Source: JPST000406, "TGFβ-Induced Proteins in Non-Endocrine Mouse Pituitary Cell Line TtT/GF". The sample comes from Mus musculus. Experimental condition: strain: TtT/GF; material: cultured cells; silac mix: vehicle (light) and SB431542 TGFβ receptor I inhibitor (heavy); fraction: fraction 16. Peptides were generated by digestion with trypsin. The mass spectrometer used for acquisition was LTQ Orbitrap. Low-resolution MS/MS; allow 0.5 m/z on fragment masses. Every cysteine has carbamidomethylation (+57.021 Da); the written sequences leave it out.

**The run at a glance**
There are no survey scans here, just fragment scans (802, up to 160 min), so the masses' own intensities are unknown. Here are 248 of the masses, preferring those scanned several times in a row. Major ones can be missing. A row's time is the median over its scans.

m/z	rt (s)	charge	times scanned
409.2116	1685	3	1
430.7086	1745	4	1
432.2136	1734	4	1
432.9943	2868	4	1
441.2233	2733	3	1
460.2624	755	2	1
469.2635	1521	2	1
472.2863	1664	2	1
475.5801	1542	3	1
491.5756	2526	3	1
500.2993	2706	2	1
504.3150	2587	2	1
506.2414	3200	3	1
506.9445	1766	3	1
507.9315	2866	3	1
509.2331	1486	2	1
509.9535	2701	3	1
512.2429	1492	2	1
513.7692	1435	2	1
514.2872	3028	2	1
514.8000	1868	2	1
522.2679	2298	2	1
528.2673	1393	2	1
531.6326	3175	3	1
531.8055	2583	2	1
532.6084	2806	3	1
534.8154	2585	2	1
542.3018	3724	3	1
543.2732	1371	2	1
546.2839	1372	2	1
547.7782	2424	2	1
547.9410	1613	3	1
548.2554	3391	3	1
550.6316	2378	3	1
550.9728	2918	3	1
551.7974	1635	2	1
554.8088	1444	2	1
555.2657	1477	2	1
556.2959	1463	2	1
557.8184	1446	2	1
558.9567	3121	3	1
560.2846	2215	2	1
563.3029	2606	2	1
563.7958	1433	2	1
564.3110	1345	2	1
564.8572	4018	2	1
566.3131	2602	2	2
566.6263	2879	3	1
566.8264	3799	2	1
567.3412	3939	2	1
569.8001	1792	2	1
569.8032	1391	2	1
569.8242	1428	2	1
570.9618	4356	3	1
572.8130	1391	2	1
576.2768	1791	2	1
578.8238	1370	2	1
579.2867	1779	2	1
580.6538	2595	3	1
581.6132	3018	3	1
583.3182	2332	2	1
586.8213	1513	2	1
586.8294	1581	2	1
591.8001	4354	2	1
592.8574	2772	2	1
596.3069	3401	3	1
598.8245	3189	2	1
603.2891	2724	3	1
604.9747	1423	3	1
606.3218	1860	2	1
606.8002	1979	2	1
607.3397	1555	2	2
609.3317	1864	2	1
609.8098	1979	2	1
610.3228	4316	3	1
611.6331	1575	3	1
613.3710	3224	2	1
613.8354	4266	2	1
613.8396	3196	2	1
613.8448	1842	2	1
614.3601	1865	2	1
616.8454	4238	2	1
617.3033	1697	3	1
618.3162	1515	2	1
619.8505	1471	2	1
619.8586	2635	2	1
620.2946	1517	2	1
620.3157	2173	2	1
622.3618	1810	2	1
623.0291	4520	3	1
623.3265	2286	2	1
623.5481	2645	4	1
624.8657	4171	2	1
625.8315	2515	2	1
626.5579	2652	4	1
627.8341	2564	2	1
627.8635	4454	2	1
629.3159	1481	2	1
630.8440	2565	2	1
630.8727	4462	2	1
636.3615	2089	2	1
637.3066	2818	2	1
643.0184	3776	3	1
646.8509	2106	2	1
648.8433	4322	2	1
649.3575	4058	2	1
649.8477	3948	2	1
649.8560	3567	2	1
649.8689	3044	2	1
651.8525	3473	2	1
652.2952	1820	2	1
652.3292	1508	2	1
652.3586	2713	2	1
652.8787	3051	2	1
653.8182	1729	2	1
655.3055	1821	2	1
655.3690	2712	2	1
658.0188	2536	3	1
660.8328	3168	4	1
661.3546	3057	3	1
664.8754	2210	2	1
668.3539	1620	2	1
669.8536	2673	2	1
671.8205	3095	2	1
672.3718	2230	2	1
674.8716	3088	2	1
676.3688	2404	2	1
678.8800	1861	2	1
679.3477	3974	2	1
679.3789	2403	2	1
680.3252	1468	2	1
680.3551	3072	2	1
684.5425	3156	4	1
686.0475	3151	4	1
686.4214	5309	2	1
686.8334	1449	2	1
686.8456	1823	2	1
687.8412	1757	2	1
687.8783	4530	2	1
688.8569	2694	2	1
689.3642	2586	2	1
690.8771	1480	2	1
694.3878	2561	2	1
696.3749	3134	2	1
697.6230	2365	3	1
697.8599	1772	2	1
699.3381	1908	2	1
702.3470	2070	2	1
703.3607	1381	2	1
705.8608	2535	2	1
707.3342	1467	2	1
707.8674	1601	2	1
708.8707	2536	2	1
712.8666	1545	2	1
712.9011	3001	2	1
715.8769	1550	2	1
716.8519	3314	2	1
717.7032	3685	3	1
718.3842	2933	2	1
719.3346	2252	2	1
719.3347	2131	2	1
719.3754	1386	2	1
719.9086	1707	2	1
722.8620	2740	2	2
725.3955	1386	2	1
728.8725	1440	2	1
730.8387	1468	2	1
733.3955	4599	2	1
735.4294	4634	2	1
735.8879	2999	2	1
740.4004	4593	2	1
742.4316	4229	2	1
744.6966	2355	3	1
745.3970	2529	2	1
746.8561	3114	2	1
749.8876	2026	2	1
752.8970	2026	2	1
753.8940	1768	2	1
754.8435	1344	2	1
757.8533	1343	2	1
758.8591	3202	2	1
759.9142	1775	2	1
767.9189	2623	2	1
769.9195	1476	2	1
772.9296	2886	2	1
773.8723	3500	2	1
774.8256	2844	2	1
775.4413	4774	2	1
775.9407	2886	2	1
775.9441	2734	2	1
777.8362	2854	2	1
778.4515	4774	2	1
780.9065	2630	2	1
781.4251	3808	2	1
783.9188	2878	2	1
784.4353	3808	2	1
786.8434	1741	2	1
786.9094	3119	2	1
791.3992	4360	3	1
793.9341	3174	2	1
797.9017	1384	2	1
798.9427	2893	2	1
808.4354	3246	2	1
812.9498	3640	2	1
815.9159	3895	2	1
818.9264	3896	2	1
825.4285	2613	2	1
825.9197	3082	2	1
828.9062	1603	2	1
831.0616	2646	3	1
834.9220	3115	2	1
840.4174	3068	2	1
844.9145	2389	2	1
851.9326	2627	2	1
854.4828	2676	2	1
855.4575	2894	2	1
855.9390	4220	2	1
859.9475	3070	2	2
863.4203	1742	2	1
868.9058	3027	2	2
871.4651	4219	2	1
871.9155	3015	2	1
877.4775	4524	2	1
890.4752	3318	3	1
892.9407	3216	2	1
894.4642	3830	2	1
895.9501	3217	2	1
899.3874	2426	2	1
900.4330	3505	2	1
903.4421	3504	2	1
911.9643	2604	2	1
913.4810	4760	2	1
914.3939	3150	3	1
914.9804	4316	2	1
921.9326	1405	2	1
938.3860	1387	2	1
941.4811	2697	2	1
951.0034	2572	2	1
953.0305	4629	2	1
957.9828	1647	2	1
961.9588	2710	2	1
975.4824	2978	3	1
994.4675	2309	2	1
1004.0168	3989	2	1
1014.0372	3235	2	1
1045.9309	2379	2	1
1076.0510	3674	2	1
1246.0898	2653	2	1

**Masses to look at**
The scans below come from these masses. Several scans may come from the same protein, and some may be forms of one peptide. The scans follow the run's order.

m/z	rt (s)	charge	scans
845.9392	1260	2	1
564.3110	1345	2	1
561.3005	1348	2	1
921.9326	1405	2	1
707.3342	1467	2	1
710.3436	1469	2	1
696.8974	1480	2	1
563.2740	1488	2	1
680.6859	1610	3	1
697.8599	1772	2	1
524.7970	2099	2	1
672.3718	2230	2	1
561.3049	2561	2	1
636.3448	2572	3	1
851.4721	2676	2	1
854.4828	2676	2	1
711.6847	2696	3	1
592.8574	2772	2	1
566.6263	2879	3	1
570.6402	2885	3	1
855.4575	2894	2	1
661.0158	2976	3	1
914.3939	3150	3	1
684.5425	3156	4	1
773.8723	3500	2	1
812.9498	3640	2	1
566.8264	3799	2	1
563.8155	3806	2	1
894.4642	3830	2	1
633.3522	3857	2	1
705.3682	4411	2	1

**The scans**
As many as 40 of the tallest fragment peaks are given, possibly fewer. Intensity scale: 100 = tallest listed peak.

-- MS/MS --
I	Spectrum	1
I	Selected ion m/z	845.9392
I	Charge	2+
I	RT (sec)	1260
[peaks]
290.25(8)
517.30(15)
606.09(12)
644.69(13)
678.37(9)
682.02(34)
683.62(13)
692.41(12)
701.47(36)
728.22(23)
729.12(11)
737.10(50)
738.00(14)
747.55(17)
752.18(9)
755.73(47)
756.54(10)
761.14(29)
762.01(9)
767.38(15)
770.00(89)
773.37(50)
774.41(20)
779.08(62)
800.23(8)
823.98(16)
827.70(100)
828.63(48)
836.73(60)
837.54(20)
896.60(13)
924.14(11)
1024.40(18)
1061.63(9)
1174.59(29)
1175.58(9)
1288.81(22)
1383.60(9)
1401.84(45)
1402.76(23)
Peaks accounted for:
- y2+, 290.25
- y4+, 517.30
- y12++, 682.02
- b13++, 701.47
- y13-H2O++, 737.10
- y6+, 767.38
- b14++, 770.00
- parent-H2O++, 836.73
- y7+, 896.60
- y8+, 1024.40
- b10+, 1061.63
- b11+, 1174.59
- b11+ iso1, 1175.58
- b12+ or y11-NH3+, 1288.81
- b13-H2O+, 1383.60
- b13+, 1401.84
- b13+ iso1, 1402.76
Interpretation: TVQGSGHQEHINIHK[+6.0201]
Confidence: 0.99
Runners-up: n/a
Protein: Src substrate cortactin (Cttn, Q60598)

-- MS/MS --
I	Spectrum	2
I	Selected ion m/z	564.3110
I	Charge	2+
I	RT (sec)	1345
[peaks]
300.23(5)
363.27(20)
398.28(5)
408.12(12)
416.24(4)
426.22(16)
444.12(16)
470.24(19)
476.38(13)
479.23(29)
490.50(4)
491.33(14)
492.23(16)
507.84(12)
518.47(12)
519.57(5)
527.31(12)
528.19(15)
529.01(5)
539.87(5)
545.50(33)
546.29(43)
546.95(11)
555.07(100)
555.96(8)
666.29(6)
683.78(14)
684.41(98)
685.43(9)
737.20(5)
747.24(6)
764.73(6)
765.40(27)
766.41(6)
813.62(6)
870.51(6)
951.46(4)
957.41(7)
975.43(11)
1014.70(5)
Peaks accounted for:
- y3+, 363.27
- y7-H2O++, 398.28
- a5+, 416.24
- b5-H2O+, 426.22
- b5+, 444.12
- y9-H2O++, 470.24
- y9++ or b10-H2O++, 479.23
- y10++, 507.84
- parent-H2O++, 555.07
- y6-H2O+, 666.29
- y6+, 684.41
- y6+ iso1, 685.43
- b8-H2O+, 747.24
- b8+, 765.40
- b8+ iso1, 766.41
- y8+, 870.51
- b10+, 975.43
Interpretation: LGSGEPSHPIK[+6.0201]
Confidence: 0.99
Runners-up: n/a
Protein: Arginyl-tRNA--protein transferase 1 (Ate1, Q9Z2A5)

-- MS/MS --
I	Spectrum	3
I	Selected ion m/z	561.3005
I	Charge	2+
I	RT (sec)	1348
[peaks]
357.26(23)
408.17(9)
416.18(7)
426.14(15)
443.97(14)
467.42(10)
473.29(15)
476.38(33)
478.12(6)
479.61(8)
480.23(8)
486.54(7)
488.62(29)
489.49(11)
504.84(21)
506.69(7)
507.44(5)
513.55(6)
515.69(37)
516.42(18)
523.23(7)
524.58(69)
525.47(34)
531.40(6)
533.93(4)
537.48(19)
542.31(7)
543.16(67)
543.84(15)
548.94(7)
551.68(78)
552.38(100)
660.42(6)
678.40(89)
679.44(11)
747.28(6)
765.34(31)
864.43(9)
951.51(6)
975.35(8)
Relative to scan 2, the neutral mass is about 6.02 Da lighter. Shared peaks include that scan's b8+ and b10+. Moved by the same mass, divided by the ion's charge: scan 2's y3+ to 357.26, y6+ to 678.40, y8+ to 864.43, y10++ to 504.84.
Peaks accounted for:
- y3+, 357.26
- a5+, 416.18
- b5-H2O+, 426.14
- y9-H2O++, 467.42
- y9++ or y4-H2O+, 476.38
- y10++, 504.84
- b6-H2O+, 523.23
- parent-H2O++, 552.38
- y6-H2O+, 660.42
- y6+, 678.40
- y6+ iso1, 679.44
- b8-H2O+, 747.28
- b8+, 765.34
- y8+, 864.43
- y9+, 951.51
- b10+, 975.35
Interpretation: LGSGEPSHPIK
Confidence: 0.99
Runners-up: n/a
Protein: Arginyl-tRNA--protein transferase 1 (Ate1, Q9Z2A5)

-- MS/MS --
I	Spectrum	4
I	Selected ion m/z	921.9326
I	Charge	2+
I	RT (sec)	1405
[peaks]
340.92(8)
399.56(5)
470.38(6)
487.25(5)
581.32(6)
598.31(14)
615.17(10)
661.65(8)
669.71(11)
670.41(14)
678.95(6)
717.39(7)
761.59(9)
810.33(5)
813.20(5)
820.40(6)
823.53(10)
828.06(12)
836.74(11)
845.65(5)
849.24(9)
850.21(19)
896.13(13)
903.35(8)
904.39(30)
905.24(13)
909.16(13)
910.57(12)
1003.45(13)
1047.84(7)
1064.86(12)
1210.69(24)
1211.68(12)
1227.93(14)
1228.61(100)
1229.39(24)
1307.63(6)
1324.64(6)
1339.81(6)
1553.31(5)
Peaks accounted for:
- b3-NH3+, 340.92
- b4-NH3+, 470.38
- b4+, 487.25
- b5-NH3+, 598.31
- b5+, 615.17
- y11++, 678.95
- y6+, 761.59
- y13++ or b14-H2O++, 836.74
- y8+, 1003.45
- y10-H2O+, 1210.69
- y10-H2O+ iso1, 1211.68
- y10+, 1228.61
- b11-NH3+, 1307.63
- b11+, 1324.64
- y11-NH3+, 1339.81
Interpretation: GNWEQPQNQNQTQHK[+6.0201]
Confidence: 0.99
Runners-up: n/a
Protein: Ubiquitin-associated protein 2-like (Ubap2l, Q80X50)

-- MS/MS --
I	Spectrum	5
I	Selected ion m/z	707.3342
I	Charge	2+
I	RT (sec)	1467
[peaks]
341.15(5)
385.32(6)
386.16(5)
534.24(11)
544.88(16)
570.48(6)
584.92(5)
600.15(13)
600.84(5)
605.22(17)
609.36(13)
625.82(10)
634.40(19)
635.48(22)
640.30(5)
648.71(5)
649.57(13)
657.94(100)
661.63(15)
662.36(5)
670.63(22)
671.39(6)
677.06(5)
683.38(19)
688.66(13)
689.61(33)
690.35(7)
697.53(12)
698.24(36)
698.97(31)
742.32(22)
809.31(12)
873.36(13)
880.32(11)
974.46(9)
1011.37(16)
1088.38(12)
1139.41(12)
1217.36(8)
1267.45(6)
Peaks accounted for:
- y4+, 534.24
- y9++, 544.88
- y5+, 605.22
- y10++, 609.36
- b11++, 634.40
- y11-H2O++, 648.71
- y11++, 657.94
- parent-H2O++, 698.24
- y6+, 742.32
- b7+, 809.31
- y7+, 873.36
- b8+, 880.32
- y8+, 974.46
- b9+, 1011.37
- y9+, 1088.38
- b10+, 1139.41
- y10+, 1217.36
- b11+, 1267.45
Interpretation: VPENTMHAMQQK
Confidence: 0.99
Runners-up: n/a
Protein: Alpha-actinin-1 (Actn1, Q7TPR4)

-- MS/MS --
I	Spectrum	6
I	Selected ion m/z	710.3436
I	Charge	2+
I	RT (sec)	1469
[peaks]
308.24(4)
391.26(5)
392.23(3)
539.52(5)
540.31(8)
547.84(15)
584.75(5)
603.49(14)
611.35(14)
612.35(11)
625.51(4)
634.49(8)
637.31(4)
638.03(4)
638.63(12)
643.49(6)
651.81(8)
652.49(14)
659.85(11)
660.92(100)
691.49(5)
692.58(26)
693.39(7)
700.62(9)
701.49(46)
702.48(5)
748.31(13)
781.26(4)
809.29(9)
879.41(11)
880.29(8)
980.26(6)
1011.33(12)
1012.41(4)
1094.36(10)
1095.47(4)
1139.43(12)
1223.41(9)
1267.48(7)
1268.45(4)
Against scan 5, this peptide measures about 6.02 Da heavier. Recurring here: that scan's b7+, b9+, b10+, b11+ and b11++. Shifted by that mass: that scan's y4+ to 540.31, y5+ to 611.35, y6+ to 748.31, y7+ to 879.41, y8+ to 980.26.
Peaks accounted for:
- y3-H2O+, 391.26
- y4+, 540.31
- y9++, 547.84
- y5+, 611.35
- b11++, 634.49
- y11-H2O++, 651.81
- y11++, 660.92
- parent-H2O++, 701.49
- y6+, 748.31
- a7+, 781.26
- b7+, 809.29
- y7+, 879.41
- y8+, 980.26
- b9+, 1011.33
- b9+ iso1, 1012.41
- y9+, 1094.36
- y9+ iso1, 1095.47
- b10+, 1139.43
- y10+, 1223.41
- b11+, 1267.48
- b11+ iso1, 1268.45
Interpretation: VPENTMHAMQQK[+6.0201]
Confidence: 0.99
Runners-up: n/a
Protein: Alpha-actinin-1 (Actn1, Q7TPR4)

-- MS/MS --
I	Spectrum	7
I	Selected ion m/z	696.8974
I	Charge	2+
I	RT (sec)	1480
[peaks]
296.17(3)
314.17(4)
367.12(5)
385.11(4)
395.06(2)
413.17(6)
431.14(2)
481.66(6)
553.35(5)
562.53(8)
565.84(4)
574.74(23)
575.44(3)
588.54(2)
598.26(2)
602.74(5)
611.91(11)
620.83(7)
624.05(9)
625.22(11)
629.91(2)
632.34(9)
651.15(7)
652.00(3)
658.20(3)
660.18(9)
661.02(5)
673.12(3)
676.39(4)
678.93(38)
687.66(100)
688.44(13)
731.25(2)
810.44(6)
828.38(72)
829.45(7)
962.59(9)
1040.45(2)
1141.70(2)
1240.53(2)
Peaks accounted for:
- b3-H2O+, 314.17
- b4-H2O+, 413.17
- b4+, 431.14
- y11++, 574.74
- b12-H2O++, 611.91
- y12++, 632.34
- parent-H2O++, 687.66
- y7+, 731.25
- y8-H2O+, 810.44
- y8+, 828.38
- y8+ iso1, 829.45
- y9+, 962.59
- b10+, 1040.45
- b11+, 1141.70
- b12+, 1240.53
Interpretation: EDSVK[+6.0201]PGAHLTVK[+6.0201]
Confidence: 0.99
Runners-up: n/a
Protein: Heterogeneous nuclear ribonucleoprotein A3 (Hnrnpa3, Q8BG05)

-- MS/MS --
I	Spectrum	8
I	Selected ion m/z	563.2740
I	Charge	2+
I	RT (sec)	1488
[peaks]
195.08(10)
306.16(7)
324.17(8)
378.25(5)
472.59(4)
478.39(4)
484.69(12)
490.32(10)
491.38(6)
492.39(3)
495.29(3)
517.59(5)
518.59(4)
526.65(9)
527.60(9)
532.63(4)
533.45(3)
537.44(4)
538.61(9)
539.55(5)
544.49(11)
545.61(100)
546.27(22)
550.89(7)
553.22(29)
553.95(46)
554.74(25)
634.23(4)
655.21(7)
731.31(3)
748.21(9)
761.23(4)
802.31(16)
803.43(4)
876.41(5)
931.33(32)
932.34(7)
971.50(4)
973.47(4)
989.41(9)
Peaks accounted for:
- b2+, 195.08
- b3-H2O+, 306.16
- b3+, 324.17
- y3+, 378.25
- parent-H2O++, 553.95
- b5+, 634.23
- y5+, 655.21
- b6-NH3+, 731.31
- b6+, 748.21
- y6+, 802.31
- y6+ iso1, 803.43
- y7+, 931.33
- y7+ iso1, 932.34
- b8+, 973.47
Interpretation: GHEFYNPQK[+6.0201]
Confidence: 0.99
Runners-up: n/a
Protein: mRNA export factor (Rae1, Q8C570)

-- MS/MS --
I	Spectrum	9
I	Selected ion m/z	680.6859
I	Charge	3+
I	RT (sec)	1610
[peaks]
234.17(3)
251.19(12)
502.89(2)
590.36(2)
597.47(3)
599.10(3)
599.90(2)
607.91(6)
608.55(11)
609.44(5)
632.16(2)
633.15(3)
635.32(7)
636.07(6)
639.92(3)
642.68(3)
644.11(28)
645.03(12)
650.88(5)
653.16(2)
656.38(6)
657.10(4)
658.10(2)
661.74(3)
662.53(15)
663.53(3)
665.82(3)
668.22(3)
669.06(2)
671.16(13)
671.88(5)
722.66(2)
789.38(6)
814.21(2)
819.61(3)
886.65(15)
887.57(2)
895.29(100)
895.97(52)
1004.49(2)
Peaks accounted for:
- b2+, 251.19
- y11-H2O++, 607.91
- b12-H2O++, 650.88
- y12-H2O++, 656.38
- y14++, 789.38
- y16-H2O++, 886.65
- y16++, 895.29
- y9+, 1004.49
Interpretation: LHPDK[+6.0201]NPNNPNAHGDFLK[+6.0201]
Confidence: 0.90
Runners-up: n/a
Protein: DnaJ homolog subfamily C member 10 (Dnajc10, Q9DC23)

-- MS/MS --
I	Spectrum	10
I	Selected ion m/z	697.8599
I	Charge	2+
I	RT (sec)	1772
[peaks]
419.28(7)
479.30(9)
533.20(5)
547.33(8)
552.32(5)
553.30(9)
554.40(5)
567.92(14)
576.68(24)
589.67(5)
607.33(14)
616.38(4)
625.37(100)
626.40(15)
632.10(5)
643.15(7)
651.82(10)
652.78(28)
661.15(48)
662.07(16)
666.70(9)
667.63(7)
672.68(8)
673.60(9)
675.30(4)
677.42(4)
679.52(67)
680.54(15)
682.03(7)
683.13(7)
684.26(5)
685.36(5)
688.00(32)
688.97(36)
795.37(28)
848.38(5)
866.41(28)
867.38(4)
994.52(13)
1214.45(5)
Peaks accounted for:
- y3+, 419.28
- y9++, 533.20
- y4+, 547.33
- y10-H2O++, 567.92
- y10++, 576.68
- y5-NH3+, 677.42
- parent-H2O++, 688.97
- y6+, 795.37
- b8+, 848.38
- y7+, 866.41
- y7+ iso1, 867.38
- y8+, 994.52
- b11+, 1214.45
Interpretation: LESAQATFQTHR[+6.0201]
Confidence: 0.99
Runners-up: n/a
Protein: Arfaptin-2 (Arfip2, Q8K221)

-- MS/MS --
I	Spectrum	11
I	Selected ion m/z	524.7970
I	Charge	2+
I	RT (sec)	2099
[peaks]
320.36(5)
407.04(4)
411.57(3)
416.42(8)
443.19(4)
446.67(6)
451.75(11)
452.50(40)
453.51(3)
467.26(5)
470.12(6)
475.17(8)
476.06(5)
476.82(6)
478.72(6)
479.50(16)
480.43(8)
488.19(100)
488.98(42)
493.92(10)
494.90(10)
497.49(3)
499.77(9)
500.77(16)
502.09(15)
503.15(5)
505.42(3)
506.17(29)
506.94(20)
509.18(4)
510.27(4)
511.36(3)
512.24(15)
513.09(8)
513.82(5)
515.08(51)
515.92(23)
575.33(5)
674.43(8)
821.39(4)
Peaks accounted for:
- y4-NH3+, 443.19
- y5+, 575.33
- y6+, 674.43
- y7+, 821.39
Interpretation: VGAFVDAVHK[+6.0201]
Confidence: 0.75
Runners-up: n/a
Protein: Uroporphyrinogen decarboxylase (Urod, P70697), if the peptide is right

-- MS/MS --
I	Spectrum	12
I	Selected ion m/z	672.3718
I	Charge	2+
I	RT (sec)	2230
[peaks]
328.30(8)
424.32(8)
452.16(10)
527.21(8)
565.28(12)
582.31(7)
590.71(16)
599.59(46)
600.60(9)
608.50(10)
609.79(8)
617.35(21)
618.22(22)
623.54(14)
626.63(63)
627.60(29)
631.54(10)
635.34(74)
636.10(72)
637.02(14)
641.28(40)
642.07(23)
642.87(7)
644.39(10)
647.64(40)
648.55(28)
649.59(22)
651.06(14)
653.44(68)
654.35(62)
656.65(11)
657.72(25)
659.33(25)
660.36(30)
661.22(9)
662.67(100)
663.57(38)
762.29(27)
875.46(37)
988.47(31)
Peaks accounted for:
- a4+, 328.30
- b5-NH3+, 452.16
- b6-NH3+, 565.28
- b6+, 582.31
- y11++, 608.50
- y7+, 762.29
- y8+, 875.46
- y9+, 988.47
Interpretation: AGNILLNTEGHAK[+6.0201]
Confidence: 0.99
Runners-up: n/a
Protein: Serine/threonine-protein kinase 3 (Stk3, Q9JI10) (or a close relative)

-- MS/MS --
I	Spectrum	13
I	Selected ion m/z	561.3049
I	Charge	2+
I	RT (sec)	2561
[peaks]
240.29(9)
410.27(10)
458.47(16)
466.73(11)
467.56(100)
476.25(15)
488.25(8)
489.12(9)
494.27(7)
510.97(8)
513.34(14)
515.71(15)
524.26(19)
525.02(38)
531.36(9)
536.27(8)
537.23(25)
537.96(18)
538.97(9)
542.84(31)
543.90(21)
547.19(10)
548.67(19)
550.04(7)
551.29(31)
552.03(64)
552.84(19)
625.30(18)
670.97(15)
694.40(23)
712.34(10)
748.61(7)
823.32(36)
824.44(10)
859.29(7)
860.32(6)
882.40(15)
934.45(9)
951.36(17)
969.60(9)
Peaks accounted for:
- y4+, 410.27
- a5+, 537.23
- b5-H2O+, 547.19
- parent-H2O++, 552.03
- y6+, 694.40
- b6+, 712.34
- y7+, 823.32
- y7+ iso1, 824.44
- b8+, 882.40
- y8-NH3+, 934.45
- y8+, 951.36
Interpretation: GIQEHFGLSK[+6.0201]
Confidence: 0.99
Runners-up: n/a
Protein: N-acetylgalactosamine kinase (Galk2, Q68FH4)

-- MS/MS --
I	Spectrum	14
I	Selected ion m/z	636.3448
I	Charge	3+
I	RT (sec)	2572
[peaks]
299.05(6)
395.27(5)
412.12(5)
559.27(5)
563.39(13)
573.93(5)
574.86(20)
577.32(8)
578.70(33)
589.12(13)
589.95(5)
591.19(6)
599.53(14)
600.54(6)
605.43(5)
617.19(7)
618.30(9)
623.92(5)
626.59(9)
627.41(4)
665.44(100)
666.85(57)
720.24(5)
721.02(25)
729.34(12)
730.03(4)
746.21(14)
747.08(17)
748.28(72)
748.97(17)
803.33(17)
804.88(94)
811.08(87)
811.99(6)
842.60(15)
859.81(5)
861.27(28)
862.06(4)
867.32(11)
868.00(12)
Peaks accounted for:
- b3+, 299.05
- b4+, 412.12
- y16+++, 574.86
- b12++, 617.19
- y12++, 618.30
- y13++, 666.85
- b7+, 729.34
- y14++, 748.28
- y15++, 804.88
- b16++, 842.60
Interpretation: ANIIYPGHGPVIHNAEAK[+6.0201]
Confidence: 0.90
Runners-up: n/a
Protein: Endoribonuclease LACTB2 (Lactb2, Q99KR3)

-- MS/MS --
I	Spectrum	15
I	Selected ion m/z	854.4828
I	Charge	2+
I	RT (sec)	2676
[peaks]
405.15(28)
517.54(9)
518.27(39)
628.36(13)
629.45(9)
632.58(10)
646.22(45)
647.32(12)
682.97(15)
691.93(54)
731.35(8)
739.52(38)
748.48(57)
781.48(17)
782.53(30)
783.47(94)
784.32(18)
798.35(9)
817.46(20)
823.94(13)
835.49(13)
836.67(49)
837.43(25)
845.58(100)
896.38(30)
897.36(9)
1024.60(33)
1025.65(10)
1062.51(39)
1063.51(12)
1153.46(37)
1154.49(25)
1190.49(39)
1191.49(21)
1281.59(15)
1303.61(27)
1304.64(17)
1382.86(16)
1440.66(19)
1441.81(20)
Peaks accounted for:
- y3+, 405.15
- y4+, 518.27
- y5+, 646.22
- y5+ iso1, 647.32
- y11-H2O++, 682.97
- y11++, 691.93
- y12++, 748.48
- y6+, 783.47
- y6+ iso1, 784.32
- y13++, 798.35
- parent-H2O++, 845.58
- y7+, 896.38
- y7+ iso1, 897.36
- y8+, 1024.60
- y8+ iso1, 1025.65
- b9+, 1062.51
- b9+ iso1, 1063.51
- y9+, 1153.46
- y9+ iso1, 1154.49
- b10+, 1190.49
- b10+ iso1, 1191.49
- y10+, 1281.59
- b11+, 1303.61
- b11+ iso1, 1304.64
- b12+, 1440.66
- b12+ iso1, 1441.81
Interpretation: LVLTQEQLHQLHSR[+6.0201]
Confidence: 0.99
Runners-up: n/a
Protein: Dynactin subunit 1 (Dctn1, O08788)

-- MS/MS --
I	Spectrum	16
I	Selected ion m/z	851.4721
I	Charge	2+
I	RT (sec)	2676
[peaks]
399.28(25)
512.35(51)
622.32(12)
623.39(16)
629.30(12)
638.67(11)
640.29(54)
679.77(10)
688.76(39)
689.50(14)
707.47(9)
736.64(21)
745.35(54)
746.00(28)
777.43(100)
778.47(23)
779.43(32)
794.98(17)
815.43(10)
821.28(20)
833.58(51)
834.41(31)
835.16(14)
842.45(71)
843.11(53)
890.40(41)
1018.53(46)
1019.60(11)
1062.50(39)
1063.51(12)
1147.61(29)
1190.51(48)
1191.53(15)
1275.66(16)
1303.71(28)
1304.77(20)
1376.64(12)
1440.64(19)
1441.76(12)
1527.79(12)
Against scan 15, this peptide measures about 6.02 Da lighter. Recurring here: that scan's b9+, b10+, b11+ and b12+. Moved by the same mass: scan 15's y4+ to 512.35, y5+ to 640.29, y6+ to 777.43, y7+ to 890.40, y8+ to 1018.53.
Peaks accounted for:
- y3+ or a4+, 399.28
- y4+, 512.35
- y5-H2O+, 622.32
- y5-NH3+, 623.39
- y10-H2O++, 629.30
- y10++, 638.67
- y5+, 640.29
- y11++, 688.76
- y12-H2O++, 736.64
- y12++, 745.35
- y6+, 777.43
- y6+ iso1, 778.47
- y13++, 794.98
- parent-H2O++, 842.45
- y7+, 890.40
- y8+, 1018.53
- y8+ iso1, 1019.60
- b9+, 1062.50
- b9+ iso1, 1063.51
- y9+, 1147.61
- b10+, 1190.51
- b10+ iso1, 1191.53
- y10+, 1275.66
- b11+, 1303.71
- b11+ iso1, 1304.77
- y11+, 1376.64
- b12+, 1440.64
- b12+ iso1, 1441.76
- b13+, 1527.79
Interpretation: LVLTQEQLHQLHSR
Confidence: 0.99
Runners-up: n/a
Protein: Dynactin subunit 1 (Dctn1, O08788)

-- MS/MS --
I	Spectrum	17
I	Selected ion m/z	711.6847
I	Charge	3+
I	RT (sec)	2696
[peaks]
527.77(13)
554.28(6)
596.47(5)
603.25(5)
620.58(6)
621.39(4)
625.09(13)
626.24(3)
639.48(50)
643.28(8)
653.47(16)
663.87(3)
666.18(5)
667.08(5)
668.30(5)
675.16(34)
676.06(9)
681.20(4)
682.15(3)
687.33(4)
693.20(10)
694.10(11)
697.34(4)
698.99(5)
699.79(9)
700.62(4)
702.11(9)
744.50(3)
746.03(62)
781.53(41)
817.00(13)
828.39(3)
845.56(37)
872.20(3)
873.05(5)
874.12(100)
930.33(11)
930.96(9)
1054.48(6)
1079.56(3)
Peaks accounted for:
- y10++, 527.77
- b7-H2O+, 554.28
- y11++, 596.47
- y12++, 625.09
- b8+, 643.28
- y13++, 653.47
- y15++, 746.03
- y16++, 781.53
- y17++, 817.00
- b10+, 828.39
- y18++, 845.56
- y19++, 874.12
- y20++, 930.33
- y10+, 1054.48
- b13+, 1079.56
Interpretation: GSELGGAAGQGGHPPGYTSLASR[+6.0201]
Confidence: 0.99
Runners-up: n/a
Protein: EMILIN-1 (Emilin1, Q99K41)

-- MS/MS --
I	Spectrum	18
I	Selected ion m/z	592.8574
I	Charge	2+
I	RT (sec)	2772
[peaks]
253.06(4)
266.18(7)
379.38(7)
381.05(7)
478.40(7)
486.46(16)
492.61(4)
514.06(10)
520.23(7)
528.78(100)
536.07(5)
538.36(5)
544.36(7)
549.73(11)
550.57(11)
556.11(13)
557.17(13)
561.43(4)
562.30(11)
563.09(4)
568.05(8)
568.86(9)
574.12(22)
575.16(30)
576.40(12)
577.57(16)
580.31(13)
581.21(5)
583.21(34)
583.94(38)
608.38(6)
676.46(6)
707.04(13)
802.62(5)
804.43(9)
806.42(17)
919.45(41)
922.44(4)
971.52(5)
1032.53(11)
Peaks accounted for:
- y3+, 379.38
- b4+, 381.05
- y4+, 478.40
- y9++, 528.78
- y10++, 557.17
- y5+, 577.57
- a6+, 580.31
- parent-H2O++, 583.94
- b6+, 608.38
- y6+, 676.46
- y7+, 804.43
- b8+, 806.42
- y8+ or b9+, 919.45
- b10+, 1032.53
Interpretation: AGHDQVVVLLK[+6.0201]
Confidence: 0.99
Runners-up: n/a
Protein: Cytochrome b-245 chaperone 1 (Cybc1, Q3TYS2)

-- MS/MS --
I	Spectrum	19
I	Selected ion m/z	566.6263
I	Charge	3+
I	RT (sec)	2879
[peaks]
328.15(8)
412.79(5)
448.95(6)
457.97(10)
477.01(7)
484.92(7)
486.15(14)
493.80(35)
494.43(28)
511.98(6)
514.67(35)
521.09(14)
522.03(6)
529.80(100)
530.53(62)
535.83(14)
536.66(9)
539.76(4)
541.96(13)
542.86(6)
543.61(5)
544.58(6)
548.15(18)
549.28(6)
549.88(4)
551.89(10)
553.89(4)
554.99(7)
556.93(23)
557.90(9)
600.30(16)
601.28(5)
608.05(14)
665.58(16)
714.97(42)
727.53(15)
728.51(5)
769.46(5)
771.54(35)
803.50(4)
Peaks accounted for:
- y7++, 412.79
- y8++ or y4-NH3+, 486.15
- y13+++, 514.67
- b10++, 549.88
- y5+, 600.30
- y5+ iso1, 601.28
- y10++, 608.05
- y11++, 665.58
- y12++, 714.97
- b7+, 727.53
- b7+ iso1, 728.51
- y13++, 771.54
Interpretation: GVIVDKDFSHPQMPK
Confidence: 0.99
Runners-up: n/a
Protein: T-complex protein 1 subunit epsilon (Cct5, P80316)

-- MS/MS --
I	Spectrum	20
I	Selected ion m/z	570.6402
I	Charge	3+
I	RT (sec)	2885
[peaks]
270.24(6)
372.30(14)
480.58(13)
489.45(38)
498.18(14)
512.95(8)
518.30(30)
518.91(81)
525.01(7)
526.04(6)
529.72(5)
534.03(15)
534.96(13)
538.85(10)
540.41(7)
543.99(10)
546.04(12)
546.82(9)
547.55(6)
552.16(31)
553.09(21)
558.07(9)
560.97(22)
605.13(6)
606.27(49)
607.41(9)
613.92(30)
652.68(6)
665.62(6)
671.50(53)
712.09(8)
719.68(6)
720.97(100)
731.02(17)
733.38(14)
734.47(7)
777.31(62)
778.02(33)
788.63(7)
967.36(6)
Relative to scan 19, this peptide measures about 12.04 Da heavier. Moved by the same mass, divided by the ion's charge: that scan's y10++ to 613.92, y11++ to 671.50, y12++ to 720.97, y13++ to 777.31, y13+++ to 518.91.
Peaks accounted for:
- b3+, 270.24
- y6++, 372.30
- y8++, 489.45
- y13+++, 518.91
- b10-H2O++, 543.99
- y5+, 606.27
- y5+ iso1, 607.41
- y10++, 613.92
- b12++, 665.62
- y11++, 671.50
- y12-H2O++, 712.09
- y12++, 720.97
- b13++, 731.02
- b7+, 733.38
- b7+ iso1, 734.47
- y13++, 777.31
- b9+, 967.36
Interpretation: GVIVDK[+6.0201]DFSHPQMPK[+6.0201]
Confidence: 0.99
Runners-up: n/a
Protein: T-complex protein 1 subunit epsilon (Cct5, P80316)

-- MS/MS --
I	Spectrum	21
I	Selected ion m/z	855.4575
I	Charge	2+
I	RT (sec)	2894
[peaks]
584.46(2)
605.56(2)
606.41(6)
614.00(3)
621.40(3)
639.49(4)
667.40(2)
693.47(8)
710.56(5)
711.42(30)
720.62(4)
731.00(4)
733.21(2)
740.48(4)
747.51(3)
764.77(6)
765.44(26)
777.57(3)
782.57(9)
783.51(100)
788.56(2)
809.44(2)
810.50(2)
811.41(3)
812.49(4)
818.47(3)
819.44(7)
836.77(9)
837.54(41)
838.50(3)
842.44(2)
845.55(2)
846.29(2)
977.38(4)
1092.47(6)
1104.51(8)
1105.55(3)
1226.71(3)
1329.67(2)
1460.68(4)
Same neutral mass as scan 20, at another charge and at about the same time. The peaks in common include scan 20's b7+, y5+, y10++ and y13++.
Peaks accounted for:
- y5+, 606.41
- y10++, 614.00
- b7+, 733.21
- y13++, 777.57
- y7-H2O+, 812.49
- y8+, 977.38
- y9+, 1092.47
- b10+, 1104.51
- b10+ iso1, 1105.55
- y10+, 1226.71
- b12+, 1329.67
- b13+, 1460.68
Interpretation: GVIVDK[+6.0201]DFSHPQMPK[+6.0201]
Confidence: 0.99
Runners-up: n/a
Protein: T-complex protein 1 subunit epsilon (Cct5, P80316)

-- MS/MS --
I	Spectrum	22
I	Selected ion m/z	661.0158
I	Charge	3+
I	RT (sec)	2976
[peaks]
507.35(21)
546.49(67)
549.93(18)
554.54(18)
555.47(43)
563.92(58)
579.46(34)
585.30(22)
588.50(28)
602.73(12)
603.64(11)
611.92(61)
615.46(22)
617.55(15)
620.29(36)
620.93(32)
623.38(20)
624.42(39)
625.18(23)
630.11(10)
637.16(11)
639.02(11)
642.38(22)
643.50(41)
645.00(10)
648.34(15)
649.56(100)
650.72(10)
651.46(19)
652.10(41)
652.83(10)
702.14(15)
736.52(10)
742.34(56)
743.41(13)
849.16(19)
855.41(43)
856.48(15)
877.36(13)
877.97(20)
Peaks accounted for:
- b9++, 507.35
- b10++, 563.92
- y5+, 579.46
- b11++, 620.29
- y12++ or b13-H2O++, 736.52
- y6+, 742.34
- y6+ iso1, 743.41
- y14++, 849.16
- y7+, 855.41
- y7+ iso1, 856.48
- y15++, 877.36
Interpretation: LNGPQDHNHLLYSTIPR[+6.0201]
Confidence: 0.99
Runners-up: n/a
Protein: Catenin delta-1 (Ctnnd1, P30999)

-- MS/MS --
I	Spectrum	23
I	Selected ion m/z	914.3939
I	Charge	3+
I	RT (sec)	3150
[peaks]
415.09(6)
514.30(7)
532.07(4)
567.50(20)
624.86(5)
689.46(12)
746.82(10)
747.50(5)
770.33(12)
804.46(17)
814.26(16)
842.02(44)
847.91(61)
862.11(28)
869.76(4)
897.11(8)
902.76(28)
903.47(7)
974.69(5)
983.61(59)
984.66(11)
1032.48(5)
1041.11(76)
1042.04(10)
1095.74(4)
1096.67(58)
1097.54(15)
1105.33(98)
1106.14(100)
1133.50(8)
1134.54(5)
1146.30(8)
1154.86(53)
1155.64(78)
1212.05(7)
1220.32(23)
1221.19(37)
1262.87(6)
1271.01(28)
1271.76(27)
Peaks accounted for:
- b4-H2O+, 415.09
- b5-H2O+, 514.30
- b5+, 532.07
- y9++, 567.50
- y10++, 624.86
- y11++, 689.46
- y12++, 746.82
- y19+++, 770.33
- y13++, 804.46
- y20+++, 814.26
- y21+++, 847.91
- y14++, 862.11
- y16++, 983.61
- y17++, 1041.11
- y18-H2O++, 1096.67
- y18++, 1105.33
- y9+, 1133.50
- y19++, 1154.86
- y20++, 1220.32
- y21++, 1271.01
Interpretation: SLTMVEDNEDDDEDGEELLHHHR[+6.0201]
Confidence: 0.99
Runners-up: n/a
Protein: Prelamin-A/C (Lmna, P48678)

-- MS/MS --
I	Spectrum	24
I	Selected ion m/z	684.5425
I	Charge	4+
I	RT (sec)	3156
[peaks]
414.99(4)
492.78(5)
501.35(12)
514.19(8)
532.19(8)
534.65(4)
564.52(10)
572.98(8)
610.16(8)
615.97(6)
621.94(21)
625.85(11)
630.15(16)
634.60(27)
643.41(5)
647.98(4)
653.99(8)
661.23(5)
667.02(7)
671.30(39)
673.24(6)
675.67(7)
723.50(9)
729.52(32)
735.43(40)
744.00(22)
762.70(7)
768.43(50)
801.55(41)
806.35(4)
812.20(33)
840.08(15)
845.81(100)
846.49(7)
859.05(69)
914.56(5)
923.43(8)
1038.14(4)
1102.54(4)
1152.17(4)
Relative to scan 23, this peptide measures about 6.02 Da lighter. Shared peaks include scan 23's b5+. Moved by the same mass, divided by the ion's charge: scan 23's y9++ to 564.52, y10++ to 621.94, y12++ to 744.00, y13++ to 801.55, y14++ to 859.05.
Peaks accounted for:
- b5-H2O+, 514.19
- b5+, 532.19
- y9++, 564.52
- y14+++, 572.98
- y10++, 621.94
- b6-H2O+, 643.41
- b6+, 661.23
- y18+++, 735.43
- y12++, 744.00
- y19+++, 768.43
- y13++, 801.55
- y20+++ or y6+, 812.20
- y21+++, 845.81
- y14++, 859.05
- y15-H2O++, 914.56
- y17++, 1038.14
- y18++, 1102.54
- y19++, 1152.17
Interpretation: SLTMVEDNEDDDEDGEELLHHHR
Confidence: 0.99
Runners-up: n/a
Protein: Prelamin-A/C (Lmna, P48678)

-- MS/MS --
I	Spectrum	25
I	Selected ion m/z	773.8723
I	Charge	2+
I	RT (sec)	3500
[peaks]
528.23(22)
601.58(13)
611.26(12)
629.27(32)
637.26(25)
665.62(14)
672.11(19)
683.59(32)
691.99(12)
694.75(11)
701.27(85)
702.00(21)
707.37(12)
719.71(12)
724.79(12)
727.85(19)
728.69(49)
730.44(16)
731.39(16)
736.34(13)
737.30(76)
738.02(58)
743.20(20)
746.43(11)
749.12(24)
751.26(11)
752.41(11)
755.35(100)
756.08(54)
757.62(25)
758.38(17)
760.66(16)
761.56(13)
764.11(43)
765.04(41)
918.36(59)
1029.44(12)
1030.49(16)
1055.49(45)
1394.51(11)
Peaks accounted for:
- y9++, 528.23
- b6-H2O+, 611.26
- b6+, 629.27
- y11++, 637.26
- y12++, 694.75
- y8+, 918.36
- y9+, 1055.49
- b13+, 1394.51
Interpretation: ASDAFHFFQSGQAK[+6.0201]
Confidence: 0.99
Runners-up: n/a
Protein: Clustered mitochondria protein homolog (Cluh, Q5SW19)

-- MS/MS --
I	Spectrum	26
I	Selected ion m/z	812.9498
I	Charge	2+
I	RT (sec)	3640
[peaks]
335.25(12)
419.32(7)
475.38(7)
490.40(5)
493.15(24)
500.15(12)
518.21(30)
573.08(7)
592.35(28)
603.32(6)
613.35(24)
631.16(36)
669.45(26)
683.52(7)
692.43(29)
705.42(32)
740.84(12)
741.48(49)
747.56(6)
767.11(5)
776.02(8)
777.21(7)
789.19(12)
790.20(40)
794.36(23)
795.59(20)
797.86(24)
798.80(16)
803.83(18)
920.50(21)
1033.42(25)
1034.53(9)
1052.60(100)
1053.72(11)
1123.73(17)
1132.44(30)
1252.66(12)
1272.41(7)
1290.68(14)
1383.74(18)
Peaks accounted for:
- y3+, 335.25
- y4-NH3+, 419.32
- y5-H2O+, 475.38
- y5+, 493.15
- b5+, 573.08
- y6+, 592.35
- y13-H2O++, 683.52
- y13++, 692.43
- y7+, 705.42
- y14-H2O++, 747.56
- parent-H2O++, 803.83
- b8+, 920.50
- b9+, 1033.42
- b9+ iso1, 1034.53
- y10+, 1052.60
- y10+ iso1, 1053.72
- y11+, 1123.73
- y12+, 1252.66
- b12+, 1290.68
- y13+, 1383.74
Interpretation: LQMEAPHIIVGTPGR[+6.0201]
Confidence: 0.99
Runners-up: n/a
Protein: Eukaryotic initiation factor 4A-I (Eif4a1, P60843)

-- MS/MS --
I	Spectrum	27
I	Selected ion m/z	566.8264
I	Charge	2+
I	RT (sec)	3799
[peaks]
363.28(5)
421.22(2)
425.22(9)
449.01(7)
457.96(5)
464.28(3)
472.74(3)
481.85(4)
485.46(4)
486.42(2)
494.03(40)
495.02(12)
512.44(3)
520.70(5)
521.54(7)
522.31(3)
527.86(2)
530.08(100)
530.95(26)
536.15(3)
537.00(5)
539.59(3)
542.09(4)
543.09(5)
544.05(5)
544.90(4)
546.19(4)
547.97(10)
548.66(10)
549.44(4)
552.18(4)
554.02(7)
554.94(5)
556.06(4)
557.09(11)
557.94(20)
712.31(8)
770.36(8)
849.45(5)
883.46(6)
Peaks accounted for:
- y3+, 363.28
- b4+, 421.22
- y7++, 425.22
- parent-H2O++, 557.94
- y6+, 712.31
- b7+, 770.36
- y7+, 849.45
- b8+, 883.46
Interpretation: GLLHSFDLPK[+6.0201]
Confidence: 0.98
Runners-up: n/a
Protein: Eukaryotic translation initiation factor 2A (Eif2a, Q8BJW6)

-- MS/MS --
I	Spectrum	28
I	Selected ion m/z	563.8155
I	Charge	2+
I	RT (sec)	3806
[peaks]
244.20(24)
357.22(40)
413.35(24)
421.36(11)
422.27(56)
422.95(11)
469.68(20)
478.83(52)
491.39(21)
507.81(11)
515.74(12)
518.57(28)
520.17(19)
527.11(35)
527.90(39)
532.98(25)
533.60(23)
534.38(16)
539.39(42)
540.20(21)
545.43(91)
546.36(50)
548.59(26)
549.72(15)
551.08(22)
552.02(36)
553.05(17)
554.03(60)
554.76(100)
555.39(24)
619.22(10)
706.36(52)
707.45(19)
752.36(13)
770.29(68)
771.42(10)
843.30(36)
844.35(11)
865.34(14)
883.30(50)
Against scan 27, this peptide measures about 6.02 Da lighter. The peaks in common include that scan's b4+, b7+ and b8+. Shifted by that mass, divided by the ion's charge: that scan's y3+ to 357.22, y6+ to 706.36, y7+ to 843.30, y7++ to 422.27.
Peaks accounted for:
- y2+, 244.20
- y3+, 357.22
- b4+, 421.36
- y7++, 422.27
- y8++, 478.83
- parent-H2O++, 554.76
- y5+, 619.22
- y6+, 706.36
- y6+ iso1, 707.45
- b7-H2O+, 752.36
- b7+, 770.29
- b7+ iso1, 771.42
- y7+, 843.30
- y7+ iso1, 844.35
- b8-H2O+, 865.34
- b8+, 883.30
Interpretation: GLLHSFDLPK
Confidence: 0.99
Runners-up: n/a
Protein: Eukaryotic translation initiation factor 2A (Eif2a, Q8BJW6)

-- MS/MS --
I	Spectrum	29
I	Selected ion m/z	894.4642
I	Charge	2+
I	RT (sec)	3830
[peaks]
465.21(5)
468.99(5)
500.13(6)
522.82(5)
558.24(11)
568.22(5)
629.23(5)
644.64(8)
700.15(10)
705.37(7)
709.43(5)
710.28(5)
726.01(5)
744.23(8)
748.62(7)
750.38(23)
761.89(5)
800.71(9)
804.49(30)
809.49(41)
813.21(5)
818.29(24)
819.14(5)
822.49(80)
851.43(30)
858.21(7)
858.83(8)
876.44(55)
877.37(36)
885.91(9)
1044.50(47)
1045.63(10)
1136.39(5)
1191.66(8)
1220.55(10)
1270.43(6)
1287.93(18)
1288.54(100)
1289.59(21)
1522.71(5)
Peaks accounted for:
- y8-H2O++, 465.21
- b5+, 500.13
- y9++, 522.82
- y5+, 568.22
- y11++, 644.64
- y6+, 705.37
- b7+, 744.23
- b14++, 761.89
- y14++, 809.49
- y7+, 818.29
- y7+ iso1, 819.14
- y9+, 1044.50
- y9+ iso1, 1045.63
- y10+, 1191.66
- b11+, 1220.55
- y11-H2O+, 1270.43
- y11+, 1288.54
- y11+ iso1, 1289.59
- b14+, 1522.71
Interpretation: GISNQPFPELHCAALK[+6.0201]
Confidence: 0.99
Runners-up: n/a
Protein: 26S proteasome non-ATPase regulatory subunit 5 (Psmd5, Q8BJY1)

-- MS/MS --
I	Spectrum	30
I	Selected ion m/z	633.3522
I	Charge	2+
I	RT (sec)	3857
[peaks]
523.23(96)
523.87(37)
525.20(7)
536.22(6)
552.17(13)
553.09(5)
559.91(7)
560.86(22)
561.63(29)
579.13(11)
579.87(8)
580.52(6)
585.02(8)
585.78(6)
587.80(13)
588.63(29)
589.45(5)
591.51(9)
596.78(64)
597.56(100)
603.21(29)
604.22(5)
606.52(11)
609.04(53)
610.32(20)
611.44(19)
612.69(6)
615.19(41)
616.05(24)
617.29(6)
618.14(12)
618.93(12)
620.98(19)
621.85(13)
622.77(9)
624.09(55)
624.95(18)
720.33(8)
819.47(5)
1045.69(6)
Peaks accounted for:
- y9++, 523.23
- y4+, 536.22
- parent-H2O++, 624.09
- y6+, 720.33
- y7+, 819.47
- y9+, 1045.69
Interpretation: GYPEVALHFVK[+6.0201]
Confidence: 0.95
Runners-up: n/a
Protein: Coatomer subunit alpha (Copa, Q8CIE6)

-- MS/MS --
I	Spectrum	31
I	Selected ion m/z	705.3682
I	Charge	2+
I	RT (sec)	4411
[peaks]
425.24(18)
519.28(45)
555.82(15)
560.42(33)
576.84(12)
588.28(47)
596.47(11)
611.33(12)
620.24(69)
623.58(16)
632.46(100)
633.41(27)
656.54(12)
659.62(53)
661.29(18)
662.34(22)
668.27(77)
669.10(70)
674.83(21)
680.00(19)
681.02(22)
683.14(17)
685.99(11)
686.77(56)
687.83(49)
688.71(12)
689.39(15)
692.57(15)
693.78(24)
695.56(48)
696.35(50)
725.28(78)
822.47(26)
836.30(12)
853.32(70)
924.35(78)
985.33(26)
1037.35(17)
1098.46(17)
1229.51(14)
Peaks accounted for:
- y3+, 425.24
- y8++, 519.28
- y9++, 576.84
- y4+, 588.28
- y10-H2O++, 611.33
- y10++, 620.24
- parent-H2O++, 696.35
- y5+, 725.28
- b8+, 822.47
- y6-NH3+, 836.30
- y6+, 853.32
- y7+, 924.35
- b9+, 985.33
- y8+, 1037.35
- b10+, 1098.46
- b11+, 1229.51
Interpretation: GISDLAQHYLMR[+6.0201]
Confidence: 0.99
Runners-up: n/a
Protein: T-complex protein 1 subunit gamma (Cct3, P80318)

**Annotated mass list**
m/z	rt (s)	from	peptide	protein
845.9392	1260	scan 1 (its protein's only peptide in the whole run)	TVQGSGHQEHINIHK[+6.0201]	Cttn (rests on one peptide)
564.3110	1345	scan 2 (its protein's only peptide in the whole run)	LGSGEPSHPIK[+6.0201]	Ate1 (rests on one peptide)
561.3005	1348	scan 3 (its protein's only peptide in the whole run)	LGSGEPSHPIK	Ate1 (rests on one peptide)
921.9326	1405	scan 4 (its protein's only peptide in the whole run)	GNWEQPQNQNQTQHK[+6.0201]	Ubap2l (rests on one peptide)
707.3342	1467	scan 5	VPENTMHAMQQK	Actn1
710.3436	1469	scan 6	VPENTMHAMQQK[+6.0201]	Actn1
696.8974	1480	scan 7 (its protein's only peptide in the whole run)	EDSVK[+6.0201]PGAHLTVK[+6.0201]	Hnrnpa3 (rests on one peptide)
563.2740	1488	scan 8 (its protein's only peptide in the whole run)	GHEFYNPQK[+6.0201]	Rae1 (rests on one peptide)
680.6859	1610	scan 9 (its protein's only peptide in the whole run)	LHPDK[+6.0201]NPNNPNAHGDFLK[+6.0201]	Dnajc10 (rests on one peptide)
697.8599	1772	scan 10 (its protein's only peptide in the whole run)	LESAQATFQTHR[+6.0201]	Arfip2 (rests on one peptide)
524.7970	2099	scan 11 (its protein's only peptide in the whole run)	VGAFVDAVHK[+6.0201] (uncertain)	Urod, if the peptide is right (rests on one peptide)
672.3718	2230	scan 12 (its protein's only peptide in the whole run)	AGNILLNTEGHAK[+6.0201]	Stk3 (or a close relative) (rests on one peptide)
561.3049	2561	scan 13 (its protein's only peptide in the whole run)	GIQEHFGLSK[+6.0201]	Galk2 (rests on one peptide)
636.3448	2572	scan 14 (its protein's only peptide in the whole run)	ANIIYPGHGPVIHNAEAK[+6.0201]	Lactb2 (rests on one peptide)
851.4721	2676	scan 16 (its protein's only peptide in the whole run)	LVLTQEQLHQLHSR	Dctn1 (rests on one peptide)
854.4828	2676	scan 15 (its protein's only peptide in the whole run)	LVLTQEQLHQLHSR[+6.0201]	Dctn1 (rests on one peptide)
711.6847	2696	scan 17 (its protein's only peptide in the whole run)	GSELGGAAGQGGHPPGYTSLASR[+6.0201]	Emilin1 (rests on one peptide)
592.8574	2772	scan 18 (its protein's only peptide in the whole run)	AGHDQVVVLLK[+6.0201]	Cybc1 (rests on one peptide)
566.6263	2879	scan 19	GVIVDKDFSHPQMPK	Cct5
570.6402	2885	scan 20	GVIVDK[+6.0201]DFSHPQMPK[+6.0201]	Cct5
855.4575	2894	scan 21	GVIVDK[+6.0201]DFSHPQMPK[+6.0201]	Cct5
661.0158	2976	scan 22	LNGPQDHNHLLYSTIPR[+6.0201]	Ctnnd1
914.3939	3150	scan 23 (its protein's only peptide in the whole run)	SLTMVEDNEDDDEDGEELLHHHR[+6.0201]	Lmna (rests on one peptide)
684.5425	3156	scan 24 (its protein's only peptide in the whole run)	SLTMVEDNEDDDEDGEELLHHHR	Lmna (rests on one peptide)
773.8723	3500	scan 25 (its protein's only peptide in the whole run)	ASDAFHFFQSGQAK[+6.0201]	Cluh (rests on one peptide)
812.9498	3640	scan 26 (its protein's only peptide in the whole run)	LQMEAPHIIVGTPGR[+6.0201]	Eif4a1 (rests on one peptide)
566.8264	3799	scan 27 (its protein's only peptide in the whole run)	GLLHSFDLPK[+6.0201]	Eif2a (rests on one peptide)
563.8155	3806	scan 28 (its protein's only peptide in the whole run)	GLLHSFDLPK	Eif2a (rests on one peptide)
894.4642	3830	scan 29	GISNQPFPELHCAALK[+6.0201]	Psmd5
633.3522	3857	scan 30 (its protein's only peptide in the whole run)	GYPEVALHFVK[+6.0201]	Copa (rests on one peptide)
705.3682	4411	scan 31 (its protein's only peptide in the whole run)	GISDLAQHYLMR[+6.0201]	Cct3 (rests on one peptide)